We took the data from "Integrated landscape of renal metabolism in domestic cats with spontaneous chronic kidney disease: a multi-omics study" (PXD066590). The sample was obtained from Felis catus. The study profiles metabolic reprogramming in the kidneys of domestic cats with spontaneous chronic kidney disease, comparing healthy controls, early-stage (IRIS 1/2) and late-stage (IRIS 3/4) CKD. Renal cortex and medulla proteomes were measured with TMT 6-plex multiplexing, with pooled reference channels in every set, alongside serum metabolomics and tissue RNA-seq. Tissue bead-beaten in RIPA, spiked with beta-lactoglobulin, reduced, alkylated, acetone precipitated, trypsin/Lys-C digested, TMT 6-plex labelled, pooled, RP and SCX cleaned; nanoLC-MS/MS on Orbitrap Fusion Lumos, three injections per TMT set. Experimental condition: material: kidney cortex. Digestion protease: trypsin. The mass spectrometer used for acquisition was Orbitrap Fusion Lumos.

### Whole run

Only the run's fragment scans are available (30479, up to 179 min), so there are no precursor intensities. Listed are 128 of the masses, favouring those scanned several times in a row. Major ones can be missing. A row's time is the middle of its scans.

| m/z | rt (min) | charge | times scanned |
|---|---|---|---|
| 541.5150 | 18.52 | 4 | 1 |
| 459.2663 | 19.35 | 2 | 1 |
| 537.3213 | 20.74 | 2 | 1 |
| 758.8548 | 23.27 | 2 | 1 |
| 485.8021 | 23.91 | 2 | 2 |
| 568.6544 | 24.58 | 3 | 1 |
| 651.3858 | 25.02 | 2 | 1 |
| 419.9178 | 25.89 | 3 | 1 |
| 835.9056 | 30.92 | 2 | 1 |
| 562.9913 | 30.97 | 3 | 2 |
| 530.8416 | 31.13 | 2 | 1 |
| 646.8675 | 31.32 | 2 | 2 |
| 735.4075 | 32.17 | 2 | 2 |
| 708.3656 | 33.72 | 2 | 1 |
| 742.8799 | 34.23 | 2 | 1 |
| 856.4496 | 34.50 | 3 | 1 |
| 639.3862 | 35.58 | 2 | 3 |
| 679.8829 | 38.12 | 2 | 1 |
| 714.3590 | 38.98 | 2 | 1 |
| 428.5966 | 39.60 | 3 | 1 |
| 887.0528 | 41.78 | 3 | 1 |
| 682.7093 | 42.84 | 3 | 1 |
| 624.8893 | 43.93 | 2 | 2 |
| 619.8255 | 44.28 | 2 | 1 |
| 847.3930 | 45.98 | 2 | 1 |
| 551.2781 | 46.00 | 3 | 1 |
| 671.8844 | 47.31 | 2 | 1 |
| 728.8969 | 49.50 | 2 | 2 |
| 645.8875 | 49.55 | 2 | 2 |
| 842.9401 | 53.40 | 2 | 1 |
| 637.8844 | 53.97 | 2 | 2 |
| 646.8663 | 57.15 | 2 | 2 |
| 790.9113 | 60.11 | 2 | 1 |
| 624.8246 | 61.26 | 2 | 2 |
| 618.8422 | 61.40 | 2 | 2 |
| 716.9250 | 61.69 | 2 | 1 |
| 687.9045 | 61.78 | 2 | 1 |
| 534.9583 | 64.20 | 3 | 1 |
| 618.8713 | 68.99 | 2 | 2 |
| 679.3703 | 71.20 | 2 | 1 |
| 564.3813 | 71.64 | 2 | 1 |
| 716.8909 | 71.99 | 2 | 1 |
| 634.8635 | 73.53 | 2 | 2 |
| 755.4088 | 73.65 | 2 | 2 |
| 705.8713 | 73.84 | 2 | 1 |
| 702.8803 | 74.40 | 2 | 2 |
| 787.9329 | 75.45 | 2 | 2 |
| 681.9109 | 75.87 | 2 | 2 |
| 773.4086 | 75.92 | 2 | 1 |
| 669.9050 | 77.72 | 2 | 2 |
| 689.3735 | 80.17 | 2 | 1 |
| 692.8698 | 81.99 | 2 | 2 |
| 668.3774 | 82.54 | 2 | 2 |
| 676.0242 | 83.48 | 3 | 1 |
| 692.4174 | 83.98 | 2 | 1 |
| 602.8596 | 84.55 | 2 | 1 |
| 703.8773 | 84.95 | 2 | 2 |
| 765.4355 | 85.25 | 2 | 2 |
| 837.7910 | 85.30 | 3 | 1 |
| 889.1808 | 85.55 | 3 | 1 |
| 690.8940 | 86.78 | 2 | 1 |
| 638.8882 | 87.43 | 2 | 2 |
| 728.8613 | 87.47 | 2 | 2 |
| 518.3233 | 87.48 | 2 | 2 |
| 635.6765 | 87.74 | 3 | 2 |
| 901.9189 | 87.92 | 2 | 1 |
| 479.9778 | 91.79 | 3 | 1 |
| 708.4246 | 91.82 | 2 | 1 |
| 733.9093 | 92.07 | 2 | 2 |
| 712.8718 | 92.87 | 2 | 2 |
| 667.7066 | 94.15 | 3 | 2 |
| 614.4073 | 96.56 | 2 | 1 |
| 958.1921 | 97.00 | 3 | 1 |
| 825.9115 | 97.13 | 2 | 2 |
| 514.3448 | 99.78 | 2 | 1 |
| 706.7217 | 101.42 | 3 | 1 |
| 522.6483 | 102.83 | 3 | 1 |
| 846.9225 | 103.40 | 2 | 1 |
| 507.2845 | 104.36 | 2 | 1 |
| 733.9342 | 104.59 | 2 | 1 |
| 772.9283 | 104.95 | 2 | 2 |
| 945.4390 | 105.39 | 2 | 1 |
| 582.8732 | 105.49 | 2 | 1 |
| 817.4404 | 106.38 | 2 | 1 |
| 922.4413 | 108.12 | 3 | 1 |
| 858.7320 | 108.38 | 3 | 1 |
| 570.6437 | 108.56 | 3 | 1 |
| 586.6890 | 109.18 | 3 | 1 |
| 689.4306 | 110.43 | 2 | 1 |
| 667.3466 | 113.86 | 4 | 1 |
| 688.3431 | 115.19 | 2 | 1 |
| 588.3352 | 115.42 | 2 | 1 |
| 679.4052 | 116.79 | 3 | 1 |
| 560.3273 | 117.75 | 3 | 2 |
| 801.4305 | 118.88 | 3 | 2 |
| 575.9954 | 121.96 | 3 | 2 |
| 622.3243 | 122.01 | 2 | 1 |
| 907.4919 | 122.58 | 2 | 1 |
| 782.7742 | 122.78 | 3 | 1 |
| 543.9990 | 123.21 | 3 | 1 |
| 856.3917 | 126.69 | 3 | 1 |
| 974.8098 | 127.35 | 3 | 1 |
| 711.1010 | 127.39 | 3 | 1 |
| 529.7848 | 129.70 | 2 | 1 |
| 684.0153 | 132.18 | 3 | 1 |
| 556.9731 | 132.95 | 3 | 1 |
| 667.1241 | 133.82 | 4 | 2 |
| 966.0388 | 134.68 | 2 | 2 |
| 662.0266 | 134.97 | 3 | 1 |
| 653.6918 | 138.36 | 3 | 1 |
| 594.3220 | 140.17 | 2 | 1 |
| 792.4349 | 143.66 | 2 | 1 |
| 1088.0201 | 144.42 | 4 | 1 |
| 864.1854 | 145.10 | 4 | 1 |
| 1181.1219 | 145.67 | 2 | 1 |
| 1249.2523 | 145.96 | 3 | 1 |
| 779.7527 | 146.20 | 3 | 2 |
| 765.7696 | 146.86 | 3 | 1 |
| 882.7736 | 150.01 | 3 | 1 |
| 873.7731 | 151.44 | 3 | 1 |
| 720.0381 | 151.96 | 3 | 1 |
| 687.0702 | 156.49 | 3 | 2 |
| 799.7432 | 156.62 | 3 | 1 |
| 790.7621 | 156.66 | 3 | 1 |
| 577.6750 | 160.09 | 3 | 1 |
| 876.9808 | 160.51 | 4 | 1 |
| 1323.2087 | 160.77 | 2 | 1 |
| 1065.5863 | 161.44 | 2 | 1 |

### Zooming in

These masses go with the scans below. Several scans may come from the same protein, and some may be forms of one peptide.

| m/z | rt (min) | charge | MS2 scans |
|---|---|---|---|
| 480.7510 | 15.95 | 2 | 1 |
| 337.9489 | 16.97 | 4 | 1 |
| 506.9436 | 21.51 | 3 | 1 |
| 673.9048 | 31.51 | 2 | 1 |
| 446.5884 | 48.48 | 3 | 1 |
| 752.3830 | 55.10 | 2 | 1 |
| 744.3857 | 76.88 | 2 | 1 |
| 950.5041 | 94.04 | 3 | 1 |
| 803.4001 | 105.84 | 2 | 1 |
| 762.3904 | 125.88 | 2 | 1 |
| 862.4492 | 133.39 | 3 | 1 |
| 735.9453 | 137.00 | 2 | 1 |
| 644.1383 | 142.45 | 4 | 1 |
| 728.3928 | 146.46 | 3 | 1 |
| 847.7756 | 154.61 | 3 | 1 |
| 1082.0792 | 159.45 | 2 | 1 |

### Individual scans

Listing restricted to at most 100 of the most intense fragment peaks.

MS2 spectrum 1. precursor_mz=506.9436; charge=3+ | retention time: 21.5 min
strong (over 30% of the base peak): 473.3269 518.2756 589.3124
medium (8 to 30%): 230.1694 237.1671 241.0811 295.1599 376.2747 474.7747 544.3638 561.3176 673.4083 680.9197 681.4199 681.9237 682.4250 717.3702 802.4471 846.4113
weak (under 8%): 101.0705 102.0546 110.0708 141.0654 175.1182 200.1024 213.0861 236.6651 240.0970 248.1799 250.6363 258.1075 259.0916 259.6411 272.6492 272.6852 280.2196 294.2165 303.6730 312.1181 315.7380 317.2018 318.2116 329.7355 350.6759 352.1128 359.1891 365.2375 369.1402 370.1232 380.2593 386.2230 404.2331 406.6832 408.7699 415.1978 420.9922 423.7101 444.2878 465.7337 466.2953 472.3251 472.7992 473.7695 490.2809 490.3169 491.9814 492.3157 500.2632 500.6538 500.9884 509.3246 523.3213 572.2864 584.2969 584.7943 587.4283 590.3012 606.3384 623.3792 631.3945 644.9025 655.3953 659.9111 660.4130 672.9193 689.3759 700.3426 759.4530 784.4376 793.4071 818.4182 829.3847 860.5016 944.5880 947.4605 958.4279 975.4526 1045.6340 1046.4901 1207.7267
Labelled peaks:
  376.2747 y1 +K[TMT6plex]
  473.3269 y2 +P
  237.1671 y2 2+
  544.3638 y3 +A
  272.6852 y3 2+
  673.4083 y4 +E
  802.4471 y5 +E
  317.2018 b1 +[TMT6plex]-S
  404.2331 b2 +S
  518.2756 b3 +N
  589.3124 b4 +A
  717.3702 b5 +Q
  846.4113 b6 +E
  975.4526 b7 +E
  1046.4901 b8 +A
  655.3953 y4-H2O
  784.4376 y5-H2O
  386.2230 b2-H2O
  500.2632 b3-H2O
  572.2864 b4-NH3
  700.3426 b5-NH3
  829.3847 b6-NH3
  958.4279 b7-NH3
  490.2809 a3
  561.3176 a4
  689.3759 a5
  818.4182 a6
  947.4605 a7
  200.1024 internal AQ
  240.0970 internal QE-H2O
  241.0811 internal EE-H2O
  258.1075 internal QE
  259.0916 internal EE
  101.0705 imm Q
  102.0546 imm E
  230.1694 whole tag
Candidate sequences:
1. [TMT6plex]-SSNAQEEAPK[TMT6plex] (prob. 0.99)
From: Enoyl-CoA hydratase 1 (ECH1, A0ABI8AAK7)

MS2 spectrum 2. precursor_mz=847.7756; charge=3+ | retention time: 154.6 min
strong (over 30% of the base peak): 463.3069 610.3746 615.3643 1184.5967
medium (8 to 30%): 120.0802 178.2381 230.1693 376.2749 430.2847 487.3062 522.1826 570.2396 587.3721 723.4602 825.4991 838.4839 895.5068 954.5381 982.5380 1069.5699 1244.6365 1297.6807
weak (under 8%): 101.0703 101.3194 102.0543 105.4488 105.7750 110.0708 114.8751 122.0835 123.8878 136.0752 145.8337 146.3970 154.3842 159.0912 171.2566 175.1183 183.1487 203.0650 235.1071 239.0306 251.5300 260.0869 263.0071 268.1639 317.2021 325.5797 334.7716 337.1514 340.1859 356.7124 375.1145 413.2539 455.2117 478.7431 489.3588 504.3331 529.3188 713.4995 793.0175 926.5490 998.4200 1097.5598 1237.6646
Labelled peaks:
  376.2749 y1 +K[TMT6plex]
  463.3069 y2 +S
  610.3746 y3 +F
  723.4602 y4 +I
  838.4839 y5 +D
  895.5068 y6 +G
  982.5380 y7 +S
  1097.5598 y8 +D
  1244.6365 y9 +F
  317.2021 b1 +[TMT6plex]-S
  430.2847 b2 +L
  487.3062 b3 +G
  615.3643 b4 +Q
  825.4991 b6 +PL
  954.5381 b7 +E
  1069.5699 b8 +D
  1184.5967 b9 +D
  1297.6807 b10 +I
  587.3721 a4
  926.5490 a7
  203.0650 internal DS
  235.1071 internal FS
  260.0869 internal DSG
  340.1859 internal PLE
  375.1145 internal DSGD
  455.2117 internal PLED
  570.2396 internal PLEDD
  101.0703 imm Q
  102.0543 imm E
  120.0802 imm F
  230.1693 whole tag
Candidate sequences:
1. [TMT6plex]-SLGQPLEDDIFDSGDIFSK[TMT6plex] (prob. 0.99)
From: FAM21/CAPZIP domain-containing protein (LOC101096765, A0ABI7WTT3)

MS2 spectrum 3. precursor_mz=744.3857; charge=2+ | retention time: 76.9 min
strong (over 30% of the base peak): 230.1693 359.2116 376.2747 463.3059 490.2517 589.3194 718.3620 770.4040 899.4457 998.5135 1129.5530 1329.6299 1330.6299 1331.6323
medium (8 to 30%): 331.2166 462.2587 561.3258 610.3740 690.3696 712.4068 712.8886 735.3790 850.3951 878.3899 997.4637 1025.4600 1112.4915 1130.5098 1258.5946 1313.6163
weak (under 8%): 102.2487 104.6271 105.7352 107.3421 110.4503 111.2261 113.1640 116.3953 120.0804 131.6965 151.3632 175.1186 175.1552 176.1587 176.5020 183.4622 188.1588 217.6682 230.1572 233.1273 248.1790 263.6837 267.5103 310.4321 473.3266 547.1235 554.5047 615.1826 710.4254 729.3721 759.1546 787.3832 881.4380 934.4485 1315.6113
Labelled peaks:
  376.2747 y1 +K[TMT6plex]
  463.3059 y2 +S
  610.3740 y3 +F
  770.4040 y4 +C[Carbamidomethyl]
  899.4457 y5 +E
  998.5135 y6 +V
  1129.5530 y7 +M
  359.2116 b1 +[TMT6plex]-E
  490.2517 b2 +M
  589.3194 b3 +V
  718.3620 b4 +E
  878.3899 b5 +C[Carbamidomethyl]
  1025.4600 b6 +F
  1112.4915 b7 +S
  881.4380 y5-H2O
  331.2166 a1
  462.2587 a2
  561.3258 a3
  690.3696 a4
  850.3951 a5
  997.4637 a6
  735.3790 p-H2O 2+
  120.0804 imm F
  230.1693 whole tag
Candidate sequences:
1. [TMT6plex]-EMVEC[Carbamidomethyl]FSK[TMT6plex] (prob. 0.99)
From: Enoyl-CoA hydratase 1 (ECH1, A0ABI8AAK7)

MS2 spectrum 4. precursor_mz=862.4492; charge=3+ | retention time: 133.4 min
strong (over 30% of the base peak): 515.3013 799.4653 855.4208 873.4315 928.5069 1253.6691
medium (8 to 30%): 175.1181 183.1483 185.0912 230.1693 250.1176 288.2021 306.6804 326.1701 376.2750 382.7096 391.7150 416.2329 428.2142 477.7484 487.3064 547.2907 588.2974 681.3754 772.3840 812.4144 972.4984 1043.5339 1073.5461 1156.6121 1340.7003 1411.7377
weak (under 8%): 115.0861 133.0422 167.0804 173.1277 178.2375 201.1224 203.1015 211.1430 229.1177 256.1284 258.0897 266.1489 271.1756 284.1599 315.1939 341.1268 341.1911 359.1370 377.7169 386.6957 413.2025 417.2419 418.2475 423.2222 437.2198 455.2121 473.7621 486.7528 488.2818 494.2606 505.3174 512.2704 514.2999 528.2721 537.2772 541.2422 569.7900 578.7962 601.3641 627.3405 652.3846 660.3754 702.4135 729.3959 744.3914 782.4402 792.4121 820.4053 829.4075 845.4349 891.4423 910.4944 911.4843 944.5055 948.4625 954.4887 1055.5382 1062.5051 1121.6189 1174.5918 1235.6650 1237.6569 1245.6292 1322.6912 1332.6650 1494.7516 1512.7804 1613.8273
Labelled peaks:
  175.1181 y1 +R
  288.2021 y2 +L
  417.2419 y3 +E
  488.2818 y4 +A
  601.3641 y5 +L
  702.4135 y6 +T
  799.4653 y7 +P
  928.5069 y8 +E
  1043.5339 y9 +D
  1156.6121 y10 +L
  1253.6691 y11 +P
  627.3405 y11 2+
  1340.7003 y12 +S
  1411.7377 y13 +A
  1512.7804 y14 +T
  1613.8273 y15 +T
  416.2329 b2 +[TMT6plex]-GE
  515.3013 b3 +V
  772.3840 b5 +PC[Carbamidomethyl]
  873.4315 b6 +T
  972.4984 b7 +V
  1073.5461 b8 +T
  1174.5918 b9 +T
  1245.6292 b10 +A
  1332.6650 b11 +S
  271.1756 y2-NH3
  782.4402 y7-NH3
  910.4944 y8-H2O
  911.4843 y8-NH3
  1235.6650 y11-H2O
  1322.6912 y12-H2O
  855.4208 b6-H2O
  954.4887 b7-H2O
  1055.5382 b8-H2O
  487.3064 a3
  744.3914 a5
  845.4349 a6
  944.5055 a7
  167.0804 internal SP-H2O
  173.1277 internal TV-CO
  183.1483 internal PL-CO
  185.0912 internal SP
  201.1224 internal TV
  203.1015 internal TT
  211.1430 internal PL
  229.1177 internal EV
  256.1284 internal ASP
  258.0897 internal PC[Carbamidomethyl]
  326.1701 internal EVP
  341.1268 internal PC[Carbamidomethyl]T-H2O
  359.1370 internal PC[Carbamidomethyl]T
  413.2025 internal SPLD
  455.2121 internal PLDE
  512.2704 internal PTLAE
  133.0422 imm C(cam)
  230.1693 whole tag
Candidate sequences:
1. [TMT6plex]-GEVPC[Carbamidomethyl]TVTTASPLDEPTLAELR (prob. 0.99)
From: ATP synthase peripheral stalk subunit OSCP, mitochondrial (ATP5PO, A0ABI7YNG7)

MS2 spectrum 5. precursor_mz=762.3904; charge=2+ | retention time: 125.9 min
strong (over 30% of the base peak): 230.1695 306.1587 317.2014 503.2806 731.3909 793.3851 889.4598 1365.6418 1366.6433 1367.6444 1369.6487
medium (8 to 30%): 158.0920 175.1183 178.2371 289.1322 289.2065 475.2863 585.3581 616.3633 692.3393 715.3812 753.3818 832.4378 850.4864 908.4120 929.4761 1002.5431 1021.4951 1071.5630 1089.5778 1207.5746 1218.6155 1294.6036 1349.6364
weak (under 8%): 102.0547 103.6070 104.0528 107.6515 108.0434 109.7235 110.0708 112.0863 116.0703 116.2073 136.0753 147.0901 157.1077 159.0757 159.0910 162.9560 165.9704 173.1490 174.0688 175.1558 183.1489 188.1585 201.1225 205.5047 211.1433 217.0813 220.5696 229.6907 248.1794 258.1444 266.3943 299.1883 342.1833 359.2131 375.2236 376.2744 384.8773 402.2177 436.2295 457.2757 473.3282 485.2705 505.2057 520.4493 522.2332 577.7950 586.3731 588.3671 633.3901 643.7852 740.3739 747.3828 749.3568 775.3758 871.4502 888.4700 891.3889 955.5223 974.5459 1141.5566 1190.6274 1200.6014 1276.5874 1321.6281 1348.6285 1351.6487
Labelled peaks:
  175.1183 y1 +R
  306.1587 y2 +M
  522.2332 y4 +SE
  692.3393 y6 +GL
  793.3851 y7 +T
  908.4120 y8 +D
  1021.4951 y9 +I
  1207.5746 y10 +W
  317.2014 b1 +[TMT6plex]-S
  503.2806 b2 +W
  616.3633 b3 +I
  731.3909 b4 +D
  832.4378 b5 +T
  889.4598 b6 +G
  1002.5431 b7 +L
  1089.5778 b8 +S
  1218.6155 b9 +E
  157.1077 y1-H2O
  158.0920 y1-NH3
  289.1322 y2-NH3
  505.2057 y4-NH3
  775.3758 y7-H2O
  891.3889 y8-NH3
  485.2705 b2-H2O
  871.4502 b6-H2O
  1071.5630 b8-H2O
  1200.6014 b9-H2O
  289.2065 a1
  475.2863 a2
  588.3671 a3
  974.5459 a7
  1190.6274 a9
  753.3818 p-H2O 2+
  159.0757 internal TG
  201.1225 internal LS
  217.0813 internal DT
  258.1444 internal GLS
  102.0547 imm E
  104.0528 imm M
  112.0863 imm R-NH3
  159.0910 imm W
  230.1695 whole tag
Candidate sequences:
1. [TMT6plex]-SWIDTGLSEMR (prob. 0.99)
From: Alpha-crystallin B chain (CRYAB, A0ABI7Z4K2)

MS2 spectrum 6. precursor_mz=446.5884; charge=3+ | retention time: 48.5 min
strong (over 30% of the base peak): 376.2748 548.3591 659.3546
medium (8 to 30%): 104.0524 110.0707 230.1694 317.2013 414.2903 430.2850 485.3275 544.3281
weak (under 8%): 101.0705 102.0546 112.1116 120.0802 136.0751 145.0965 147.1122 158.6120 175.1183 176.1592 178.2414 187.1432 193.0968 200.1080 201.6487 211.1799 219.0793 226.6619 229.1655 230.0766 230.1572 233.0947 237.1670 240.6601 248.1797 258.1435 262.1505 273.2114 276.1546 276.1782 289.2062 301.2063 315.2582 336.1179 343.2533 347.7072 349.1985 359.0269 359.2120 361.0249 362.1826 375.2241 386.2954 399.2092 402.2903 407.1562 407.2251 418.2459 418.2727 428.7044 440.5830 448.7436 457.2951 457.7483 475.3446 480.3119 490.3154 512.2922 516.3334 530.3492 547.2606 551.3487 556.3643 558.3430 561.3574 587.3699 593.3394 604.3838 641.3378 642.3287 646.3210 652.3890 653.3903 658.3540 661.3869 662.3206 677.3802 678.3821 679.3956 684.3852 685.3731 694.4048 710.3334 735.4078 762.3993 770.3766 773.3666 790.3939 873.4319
Labelled peaks:
  376.2748 y1 +K[TMT6plex]
  548.3591 y3 +TA
  679.3956 y4 +M
  317.2013 b1 +[TMT6plex]-S
  430.2850 b2 +L
  544.3281 b3 +N
  659.3546 b4 +D
  790.3939 b5 +M
  530.3492 y3-H2O
  661.3869 y4-H2O
  641.3378 b4-H2O
  642.3287 b4-NH3
  773.3666 b5-NH3
  873.4319 b6-H2O
  289.2062 a1
  402.2903 a2
  516.3334 a3
  762.3993 a5
  440.5830 p-H2O 3+
  230.0766 internal ND
  233.0947 internal MT
  104.0524 imm M
  230.1694 whole tag
Candidate sequences:
1. [TMT6plex]-SLNDMTAK[TMT6plex] (prob. 0.99)
From: ATP synthase peripheral stalk subunit OSCP, mitochondrial (ATP5PO, A0ABI7YNG7)

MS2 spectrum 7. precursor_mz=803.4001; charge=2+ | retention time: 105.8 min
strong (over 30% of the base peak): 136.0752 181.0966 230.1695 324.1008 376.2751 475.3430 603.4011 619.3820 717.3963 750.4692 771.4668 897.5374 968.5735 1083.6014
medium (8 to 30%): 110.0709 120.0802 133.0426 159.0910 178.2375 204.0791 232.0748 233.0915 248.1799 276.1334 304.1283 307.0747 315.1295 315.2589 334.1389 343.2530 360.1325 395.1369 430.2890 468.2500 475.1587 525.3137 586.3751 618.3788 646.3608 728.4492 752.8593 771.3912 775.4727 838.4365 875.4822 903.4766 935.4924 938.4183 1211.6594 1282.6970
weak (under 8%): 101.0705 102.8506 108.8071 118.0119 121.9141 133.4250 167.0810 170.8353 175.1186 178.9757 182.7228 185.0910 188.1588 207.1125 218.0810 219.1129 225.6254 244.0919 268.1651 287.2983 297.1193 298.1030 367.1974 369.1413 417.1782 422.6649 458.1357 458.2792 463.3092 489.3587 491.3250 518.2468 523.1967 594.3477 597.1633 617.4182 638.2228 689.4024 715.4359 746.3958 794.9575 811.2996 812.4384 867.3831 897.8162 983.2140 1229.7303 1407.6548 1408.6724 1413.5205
Labelled peaks:
  376.2751 y1 +K[TMT6plex]
  475.3430 y2 +V
  603.4011 y3 +Q
  750.4692 y4 +F
  897.5374 y5 +F
  968.5735 y6 +A
  1083.6014 y7 +D
  1211.6594 y8 +Q
  1282.6970 y9 +A
  324.1008 b2 +YC[Carbamidomethyl]
  395.1369 b3 +A
  523.1967 b4 +Q
  638.2228 b5 +D
  586.3751 y3-NH3
  315.1295 internal AQD
  334.1389 internal DAF
  360.1325 internal C[Carbamidomethyl]AQ
  475.1587 internal C[Carbamidomethyl]AQD
  101.0705 imm Q
  120.0802 imm F
  133.0426 imm C(cam)
  136.0752 imm Y
  230.1695 whole tag
Candidate sequences:
1. YC[Carbamidomethyl]AQDAFFQVK[TMT6plex] (prob. 0.99)
From: Enoyl-CoA hydratase 1 (ECH1, A0ABI8AAK7)

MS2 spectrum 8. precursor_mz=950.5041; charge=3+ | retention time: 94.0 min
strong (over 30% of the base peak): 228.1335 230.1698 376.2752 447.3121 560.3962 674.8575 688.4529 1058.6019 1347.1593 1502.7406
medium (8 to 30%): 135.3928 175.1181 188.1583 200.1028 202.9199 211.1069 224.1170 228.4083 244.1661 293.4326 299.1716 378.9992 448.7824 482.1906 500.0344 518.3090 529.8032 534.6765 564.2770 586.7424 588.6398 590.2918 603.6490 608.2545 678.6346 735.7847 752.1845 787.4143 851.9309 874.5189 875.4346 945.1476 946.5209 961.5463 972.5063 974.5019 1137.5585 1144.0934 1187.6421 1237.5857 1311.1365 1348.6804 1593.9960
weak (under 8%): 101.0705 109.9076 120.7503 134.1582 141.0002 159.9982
Labelled peaks:
  376.2752 y1 +K[TMT6plex]
  447.3121 y2 +A
  560.3962 y3 +I
  688.4529 y4 +Q
  874.5189 y6 +GE
  961.5463 y7 +S
  1058.6019 y8 +P
  529.8032 y8 2+
  1187.6421 y9 +E
  228.1335 b2 +VQ
  299.1716 b3 +A
  590.2918 b5 +QY
  211.1069 b2-NH3
  518.3090 internal PGIHI
  101.0705 imm Q
  230.1698 whole tag
Candidate sequences:
1. VQAQYPGIHINNEVVEPSGEQIAK[TMT6plex] (prob. 0.90)
From: Histamine N-methyltransferase (HNMT, A0ABI7YUR2)

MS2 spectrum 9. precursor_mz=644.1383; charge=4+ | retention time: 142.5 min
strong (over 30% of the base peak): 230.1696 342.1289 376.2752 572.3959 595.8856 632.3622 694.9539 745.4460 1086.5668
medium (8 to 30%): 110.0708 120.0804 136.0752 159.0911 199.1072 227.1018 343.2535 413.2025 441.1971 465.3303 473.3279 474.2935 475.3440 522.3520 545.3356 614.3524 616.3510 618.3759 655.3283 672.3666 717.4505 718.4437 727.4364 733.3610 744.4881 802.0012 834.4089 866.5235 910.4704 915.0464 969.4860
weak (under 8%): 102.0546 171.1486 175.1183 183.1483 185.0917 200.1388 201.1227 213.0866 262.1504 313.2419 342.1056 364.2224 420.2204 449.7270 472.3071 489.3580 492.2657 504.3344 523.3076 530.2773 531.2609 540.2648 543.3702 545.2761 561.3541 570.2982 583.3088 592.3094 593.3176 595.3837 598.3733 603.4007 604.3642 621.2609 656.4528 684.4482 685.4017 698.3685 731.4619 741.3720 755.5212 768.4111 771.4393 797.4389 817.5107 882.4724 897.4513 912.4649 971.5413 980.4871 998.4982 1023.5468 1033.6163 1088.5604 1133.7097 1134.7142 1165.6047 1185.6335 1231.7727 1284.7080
Labelled peaks:
  376.2752 y1 +K[TMT6plex]
  475.3440 y2 +V
  572.3959 y3 +P
  465.3303 y4 2+ +K[TMT6plex]
  522.3520 y5 2+ +N
  595.8856 y6 2+ +F
  694.9539 y8 2+ +VV
  744.4881 y9 2+ +V
  802.0012 y10 2+ +D
  866.5235 y11 2+ +E
  915.0464 y12 2+ +P
  343.2535 b1 +[TMT6plex]-I
  474.2935 b2 +M
  545.3356 b3 +A
  632.3622 b4 +S
  745.4460 b5 +L
  971.5413 b7 +PE
  1086.5668 b8 +D
  1185.6335 b9 +V
  1284.7080 b10 +V
  614.3524 b4-H2O
  727.4364 b5-H2O
  604.3642 a4
  717.4505 a5
  199.1072 internal PE-CO
  201.1227 internal SL
  227.1018 internal PE
  342.1289 internal PED
  441.1971 internal PEDV
  472.3071 internal NK[TMT6plex]
  540.2648 internal PEDVV
  718.4437 internal VFNK[TMT6plex]
  102.0546 imm E
  120.0804 imm F
  230.1696 whole tag
Candidate sequences:
1. [TMT6plex]-IMASLPEDVVVFNK[TMT6plex]PVK[TMT6plex] (prob. 0.99)
From: Amine oxidase domain-containing protein (PAOX, A0ABI7X9X9)

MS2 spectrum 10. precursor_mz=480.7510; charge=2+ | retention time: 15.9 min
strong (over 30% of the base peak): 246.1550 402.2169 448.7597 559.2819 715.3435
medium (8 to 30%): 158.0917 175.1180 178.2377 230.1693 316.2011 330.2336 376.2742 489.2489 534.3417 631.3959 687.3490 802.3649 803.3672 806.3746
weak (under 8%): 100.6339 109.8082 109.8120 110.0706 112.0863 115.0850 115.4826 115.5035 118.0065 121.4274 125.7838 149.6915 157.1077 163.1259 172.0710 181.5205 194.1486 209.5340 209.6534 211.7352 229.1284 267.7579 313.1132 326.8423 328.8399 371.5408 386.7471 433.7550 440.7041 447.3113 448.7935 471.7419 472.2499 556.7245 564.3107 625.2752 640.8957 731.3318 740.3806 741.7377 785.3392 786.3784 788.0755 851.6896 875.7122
Labelled peaks: none
Candidate sequences: no peptide assigned

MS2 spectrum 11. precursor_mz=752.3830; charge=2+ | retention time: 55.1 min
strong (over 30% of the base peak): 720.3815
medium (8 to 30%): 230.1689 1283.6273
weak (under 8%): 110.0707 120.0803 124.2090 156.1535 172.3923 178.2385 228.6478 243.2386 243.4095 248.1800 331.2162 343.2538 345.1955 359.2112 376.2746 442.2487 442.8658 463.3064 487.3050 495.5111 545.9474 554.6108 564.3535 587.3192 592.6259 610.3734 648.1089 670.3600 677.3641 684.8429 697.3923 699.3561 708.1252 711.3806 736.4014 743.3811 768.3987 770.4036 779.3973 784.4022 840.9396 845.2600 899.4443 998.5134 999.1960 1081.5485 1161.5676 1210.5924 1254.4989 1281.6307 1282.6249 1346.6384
Against scan 3, this peptide measures about 15.99 Da heavier. Recurring here: scan 3's b1, y1, y2, y3, y4, y5 and y6.
Labelled peaks:
  376.2746 y1 +K[TMT6plex]
  463.3064 y2 +S
  610.3734 y3 +F
  770.4036 y4 +C[Carbamidomethyl]
  899.4443 y5 +E
  998.5134 y6 +V
  359.2112 b1 +[TMT6plex]-E
  1081.5485 y7-CH4SO
  442.2487 b2-CH4SO
  670.3600 b4-CH4SO
  331.2162 a1
  720.3815 p-CH4SO 2+
  743.3811 p-H2O 2+
  120.0803 imm F
  230.1689 whole tag
Candidate sequences:
1. [TMT6plex]-EM[Oxidation]VEC[Carbamidomethyl]FSK[TMT6plex] (prob. 0.99)
From: Enoyl-CoA hydratase 1 (ECH1, A0ABI8AAK7)

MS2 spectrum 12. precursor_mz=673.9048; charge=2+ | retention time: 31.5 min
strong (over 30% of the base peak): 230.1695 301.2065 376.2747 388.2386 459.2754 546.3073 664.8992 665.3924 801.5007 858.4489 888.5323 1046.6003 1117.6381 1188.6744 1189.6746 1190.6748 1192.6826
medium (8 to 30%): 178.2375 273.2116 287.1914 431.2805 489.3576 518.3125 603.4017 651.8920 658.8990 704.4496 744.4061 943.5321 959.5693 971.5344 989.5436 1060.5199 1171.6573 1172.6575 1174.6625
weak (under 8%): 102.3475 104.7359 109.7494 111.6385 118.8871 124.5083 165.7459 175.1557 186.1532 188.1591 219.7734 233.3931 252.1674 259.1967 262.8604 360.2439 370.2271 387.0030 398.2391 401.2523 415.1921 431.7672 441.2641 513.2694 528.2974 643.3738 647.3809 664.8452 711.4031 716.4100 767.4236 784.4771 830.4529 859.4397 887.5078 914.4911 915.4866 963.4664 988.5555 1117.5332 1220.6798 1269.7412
Labelled peaks:
  376.2747 y1 +K[TMT6plex]
  489.3576 y2 +L
  603.4017 y3 +N
  704.4496 y4 +T
  801.5007 y5 +P
  401.2523 y5 2+
  888.5323 y6 +S
  959.5693 y7 +A
  1046.6003 y8 +S
  301.2065 b1 +[TMT6plex]-A
  388.2386 b2 +S
  459.2754 b3 +A
  546.3073 b4 +S
  744.4061 b6 +PT
  858.4489 b7 +N
  971.5344 b8 +L
  784.4771 y5-NH3
  370.2271 b2-H2O
  441.2641 b3-H2O
  528.2974 b4-H2O
  273.2116 a1
  360.2439 a2
  431.2805 a3
  518.3125 a4
  716.4100 a6
  830.4529 a7
  943.5321 a8
  664.8992 p-H2O 2+
  665.3924 p-NH3 2+
  230.1695 whole tag
Candidate sequences:
1. [TMT6plex]-ASASPTNLK[TMT6plex] (prob. 0.99)
From: Citrate synthase (CS, A0ABI7ZYG6)

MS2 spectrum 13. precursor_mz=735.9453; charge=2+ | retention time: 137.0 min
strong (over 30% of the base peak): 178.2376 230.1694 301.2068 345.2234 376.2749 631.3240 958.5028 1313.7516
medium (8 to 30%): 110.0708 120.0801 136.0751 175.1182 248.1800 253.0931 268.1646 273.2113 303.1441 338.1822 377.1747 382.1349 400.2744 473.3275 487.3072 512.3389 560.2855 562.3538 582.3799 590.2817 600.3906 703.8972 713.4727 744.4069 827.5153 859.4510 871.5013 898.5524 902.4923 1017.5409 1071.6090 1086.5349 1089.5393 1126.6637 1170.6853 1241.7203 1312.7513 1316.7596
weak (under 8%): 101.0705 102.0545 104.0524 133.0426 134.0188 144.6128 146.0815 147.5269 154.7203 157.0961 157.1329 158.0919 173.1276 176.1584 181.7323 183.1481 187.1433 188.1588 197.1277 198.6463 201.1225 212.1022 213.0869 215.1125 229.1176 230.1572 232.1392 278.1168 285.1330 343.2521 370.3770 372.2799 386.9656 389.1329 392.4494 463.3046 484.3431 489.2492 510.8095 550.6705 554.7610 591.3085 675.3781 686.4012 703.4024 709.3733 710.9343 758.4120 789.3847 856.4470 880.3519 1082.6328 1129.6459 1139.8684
Labelled peaks:
  175.1182 y1 +R
  232.1392 y2 +G
  345.2234 y3 +I
  758.4120 y7
  871.5013 y8 +I
  1071.6090 y10 +SL
  1170.6853 y11 +V
  301.2068 b1 +[TMT6plex]-A
  400.2744 b2 +V
  487.3072 b3 +S
  600.3906 b4 +L
  713.4727 b5 +I
  827.5153 b6 +N
  898.5524 b7 +A
  1126.6637 b9 +ID
  158.0919 y1-NH3
  215.1125 y2-NH3
  582.3799 b4-H2O
  273.2113 a1
  372.2799 a2
  230.1694 whole tag
Candidate sequences:
1. [TMT6plex]-AVSLINAIDIGR (prob. 0.99)
From: COMM domain containing 10 (COMMD10, A0ABI7ZNP1)

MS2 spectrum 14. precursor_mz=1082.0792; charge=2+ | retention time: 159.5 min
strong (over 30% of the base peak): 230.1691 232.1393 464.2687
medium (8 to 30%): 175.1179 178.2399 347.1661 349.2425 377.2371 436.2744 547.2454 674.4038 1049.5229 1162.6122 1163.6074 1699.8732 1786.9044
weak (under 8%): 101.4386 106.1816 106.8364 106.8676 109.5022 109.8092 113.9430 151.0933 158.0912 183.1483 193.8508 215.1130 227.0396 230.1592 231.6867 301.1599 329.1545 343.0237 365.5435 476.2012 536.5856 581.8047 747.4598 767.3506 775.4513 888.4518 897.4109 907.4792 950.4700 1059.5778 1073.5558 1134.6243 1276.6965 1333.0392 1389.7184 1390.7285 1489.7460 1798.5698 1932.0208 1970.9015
Labelled peaks:
  175.1179 y1 +R
  232.1393 y2 +G
  347.1661 y3 +N[Deamidated]
  547.2454 y5 +AE
  377.2371 b1 +[TMT6plex]-F
  464.2687 b2 +S
  674.4038 b4 +PL
  775.4513 b5 +T
  1049.5229 b7 +C[Carbamidomethyl]N
  1162.6122 b8 +L
  158.0912 y1-NH3
  215.1130 y2-NH3
  329.1545 y3-H2O
  349.2425 a1
  436.2744 a2
  747.4598 a5
  230.1691 whole tag
  1163.6074 b8 M+1
Candidate sequences:
1. [TMT6plex]-FSPLTC[Carbamidomethyl]NLINLLAEN[Deamidated]GR picked at isotope +1 (prob. 0.90)
From: ATP synthase peripheral stalk subunit OSCP, mitochondrial (ATP5PO, A0ABI7YNG7)

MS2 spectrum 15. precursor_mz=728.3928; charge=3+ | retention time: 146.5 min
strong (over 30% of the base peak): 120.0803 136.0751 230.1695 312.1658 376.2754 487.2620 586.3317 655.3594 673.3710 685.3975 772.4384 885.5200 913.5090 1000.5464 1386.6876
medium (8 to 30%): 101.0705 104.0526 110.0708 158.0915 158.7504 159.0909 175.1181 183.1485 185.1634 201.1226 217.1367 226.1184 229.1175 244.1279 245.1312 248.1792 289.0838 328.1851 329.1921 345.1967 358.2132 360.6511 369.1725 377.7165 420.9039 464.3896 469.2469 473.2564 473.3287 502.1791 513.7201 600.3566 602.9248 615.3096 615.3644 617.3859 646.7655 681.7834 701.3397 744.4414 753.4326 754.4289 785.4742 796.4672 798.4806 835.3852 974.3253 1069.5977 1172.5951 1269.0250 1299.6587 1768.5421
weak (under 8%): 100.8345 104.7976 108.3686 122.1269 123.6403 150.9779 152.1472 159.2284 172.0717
Labelled peaks:
  175.1181 y1 +R
  329.1921 y3 +PG
  487.2620 y5 +GT
  685.3975 y7 +VV
  798.4806 y8 +I
  913.5090 y9 +D
  1069.5977 y11 +GV
  345.1967 b1 +[TMT6plex]-D
  473.2564 b2 +Q
  673.3710 b4 +LS
  772.4384 b5 +V
  885.5200 b6 +L
  1000.5464 b7 +D
  158.0915 y1-NH3
  312.1658 y3-NH3
  469.2469 y5-H2O
  655.3594 b4-H2O
  754.4289 b5-H2O
  744.4414 a5
  172.0717 internal NG
  201.1226 internal LS
  229.1175 internal LD
  328.1851 internal VLD
  101.0705 imm Q
  230.1695 whole tag
Candidate sequences:
1. [TMT6plex]-DQLSVLDNGVDIVVGTPGR (prob. 0.90)
From: ATP-dependent RNA helicase (DDX1, A0ABI7X6H9)

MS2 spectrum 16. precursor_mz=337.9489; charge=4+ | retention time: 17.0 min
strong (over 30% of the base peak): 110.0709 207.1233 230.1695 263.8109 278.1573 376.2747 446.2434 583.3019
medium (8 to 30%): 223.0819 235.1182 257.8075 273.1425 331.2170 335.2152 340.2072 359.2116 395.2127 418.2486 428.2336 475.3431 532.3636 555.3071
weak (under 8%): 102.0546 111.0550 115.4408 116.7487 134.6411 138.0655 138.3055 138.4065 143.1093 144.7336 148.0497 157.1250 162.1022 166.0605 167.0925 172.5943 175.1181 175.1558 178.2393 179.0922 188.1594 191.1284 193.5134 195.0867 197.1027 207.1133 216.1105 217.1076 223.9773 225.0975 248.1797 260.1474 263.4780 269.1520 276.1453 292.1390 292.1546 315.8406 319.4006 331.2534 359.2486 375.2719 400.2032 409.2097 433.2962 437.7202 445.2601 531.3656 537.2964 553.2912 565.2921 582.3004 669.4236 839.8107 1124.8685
Labelled peaks:
  376.2747 y1 +K[TMT6plex]
  475.3431 y2 +V
  532.3636 y3 +G
  669.4236 y4 +H
  335.2152 y4 2+
  359.2116 b1 +[TMT6plex]-E
  446.2434 b2 +S
  583.3019 b3 +H
  292.1546 b3 2+
  409.2097 b5 2+ +PH
  273.1425 b5 3+
  437.7202 b6 2+ +G
  359.2486 y1-NH3
  428.2336 b2-H2O
  565.2921 b3-H2O
  400.2032 b5-H2O 2+
  331.2170 a1
  418.2486 a2
  555.3071 a3
  167.0925 internal HG-CO
  195.0867 internal HG
  197.1027 internal SH-CO
  207.1233 internal HP-CO
  225.0975 internal SH
  235.1182 internal HP
  292.1390 internal PHG
  102.0546 imm E
  110.0709 imm H
  230.1695 whole tag
Candidate sequences:
1. [TMT6plex]-ESHPHGVK[TMT6plex] (prob. 0.99)
From: Small acidic protein (C11orf58, A0ABI7XL62)

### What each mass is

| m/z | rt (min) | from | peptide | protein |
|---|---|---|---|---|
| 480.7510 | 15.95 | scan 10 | unassigned | - |
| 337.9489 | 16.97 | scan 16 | [TMT6plex]-ESHPHGVK[TMT6plex] | C11orf58 |
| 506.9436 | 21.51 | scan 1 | [TMT6plex]-SSNAQEEAPK[TMT6plex] | ECH1 |
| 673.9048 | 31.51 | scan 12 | [TMT6plex]-ASASPTNLK[TMT6plex] | Citrate synthase (A0ABI7ZYG6) |
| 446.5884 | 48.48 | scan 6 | [TMT6plex]-SLNDMTAK[TMT6plex] | ATP5PO |
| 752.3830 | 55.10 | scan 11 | [TMT6plex]-EM[Oxidation]VEC[Carbamidomethyl]FSK[TMT6plex] | ECH1 |
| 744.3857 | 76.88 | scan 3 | [TMT6plex]-EMVEC[Carbamidomethyl]FSK[TMT6plex] | ECH1 |
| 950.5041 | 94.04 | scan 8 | VQAQYPGIHINNEVVEPSGEQIAK[TMT6plex] | HNMT |
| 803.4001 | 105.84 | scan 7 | YC[Carbamidomethyl]AQDAFFQVK[TMT6plex] | ECH1 |
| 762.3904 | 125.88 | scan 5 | [TMT6plex]-SWIDTGLSEMR | CRYAB |
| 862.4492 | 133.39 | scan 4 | [TMT6plex]-GEVPC[Carbamidomethyl]TVTTASPLDEPTLAELR | ATP5PO |
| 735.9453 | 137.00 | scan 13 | [TMT6plex]-AVSLINAIDIGR | COMMD10 |
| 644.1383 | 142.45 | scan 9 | [TMT6plex]-IMASLPEDVVVFNK[TMT6plex]PVK[TMT6plex] | PAOX |
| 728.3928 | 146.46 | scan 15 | [TMT6plex]-DQLSVLDNGVDIVVGTPGR | DDX1 |
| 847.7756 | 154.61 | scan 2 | [TMT6plex]-SLGQPLEDDIFDSGDIFSK[TMT6plex] | FAM21/CAPZIP domain-containing protein (A0ABI7WTT3) |
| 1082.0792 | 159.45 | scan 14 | [TMT6plex]-FSPLTC[Carbamidomethyl]NLINLLAEN[Deamidated]GR picked at isotope +1 | ATP5PO |

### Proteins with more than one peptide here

- Scans 1, 3, 7 and 11: 3 peptides of Enoyl-CoA hydratase 1 (ECH1, A0ABI8AAK7). These scans cover residues 31-40, 80-87 and 178-188 of its 320 residues.
- Scans 4, 6 and 14: 3 peptides of ATP synthase peripheral stalk subunit OSCP, mitochondrial (ATP5PO, A0ABI7YNG7). These scans cover residues 91-98, 101-117 and 137-158 of its 214 residues.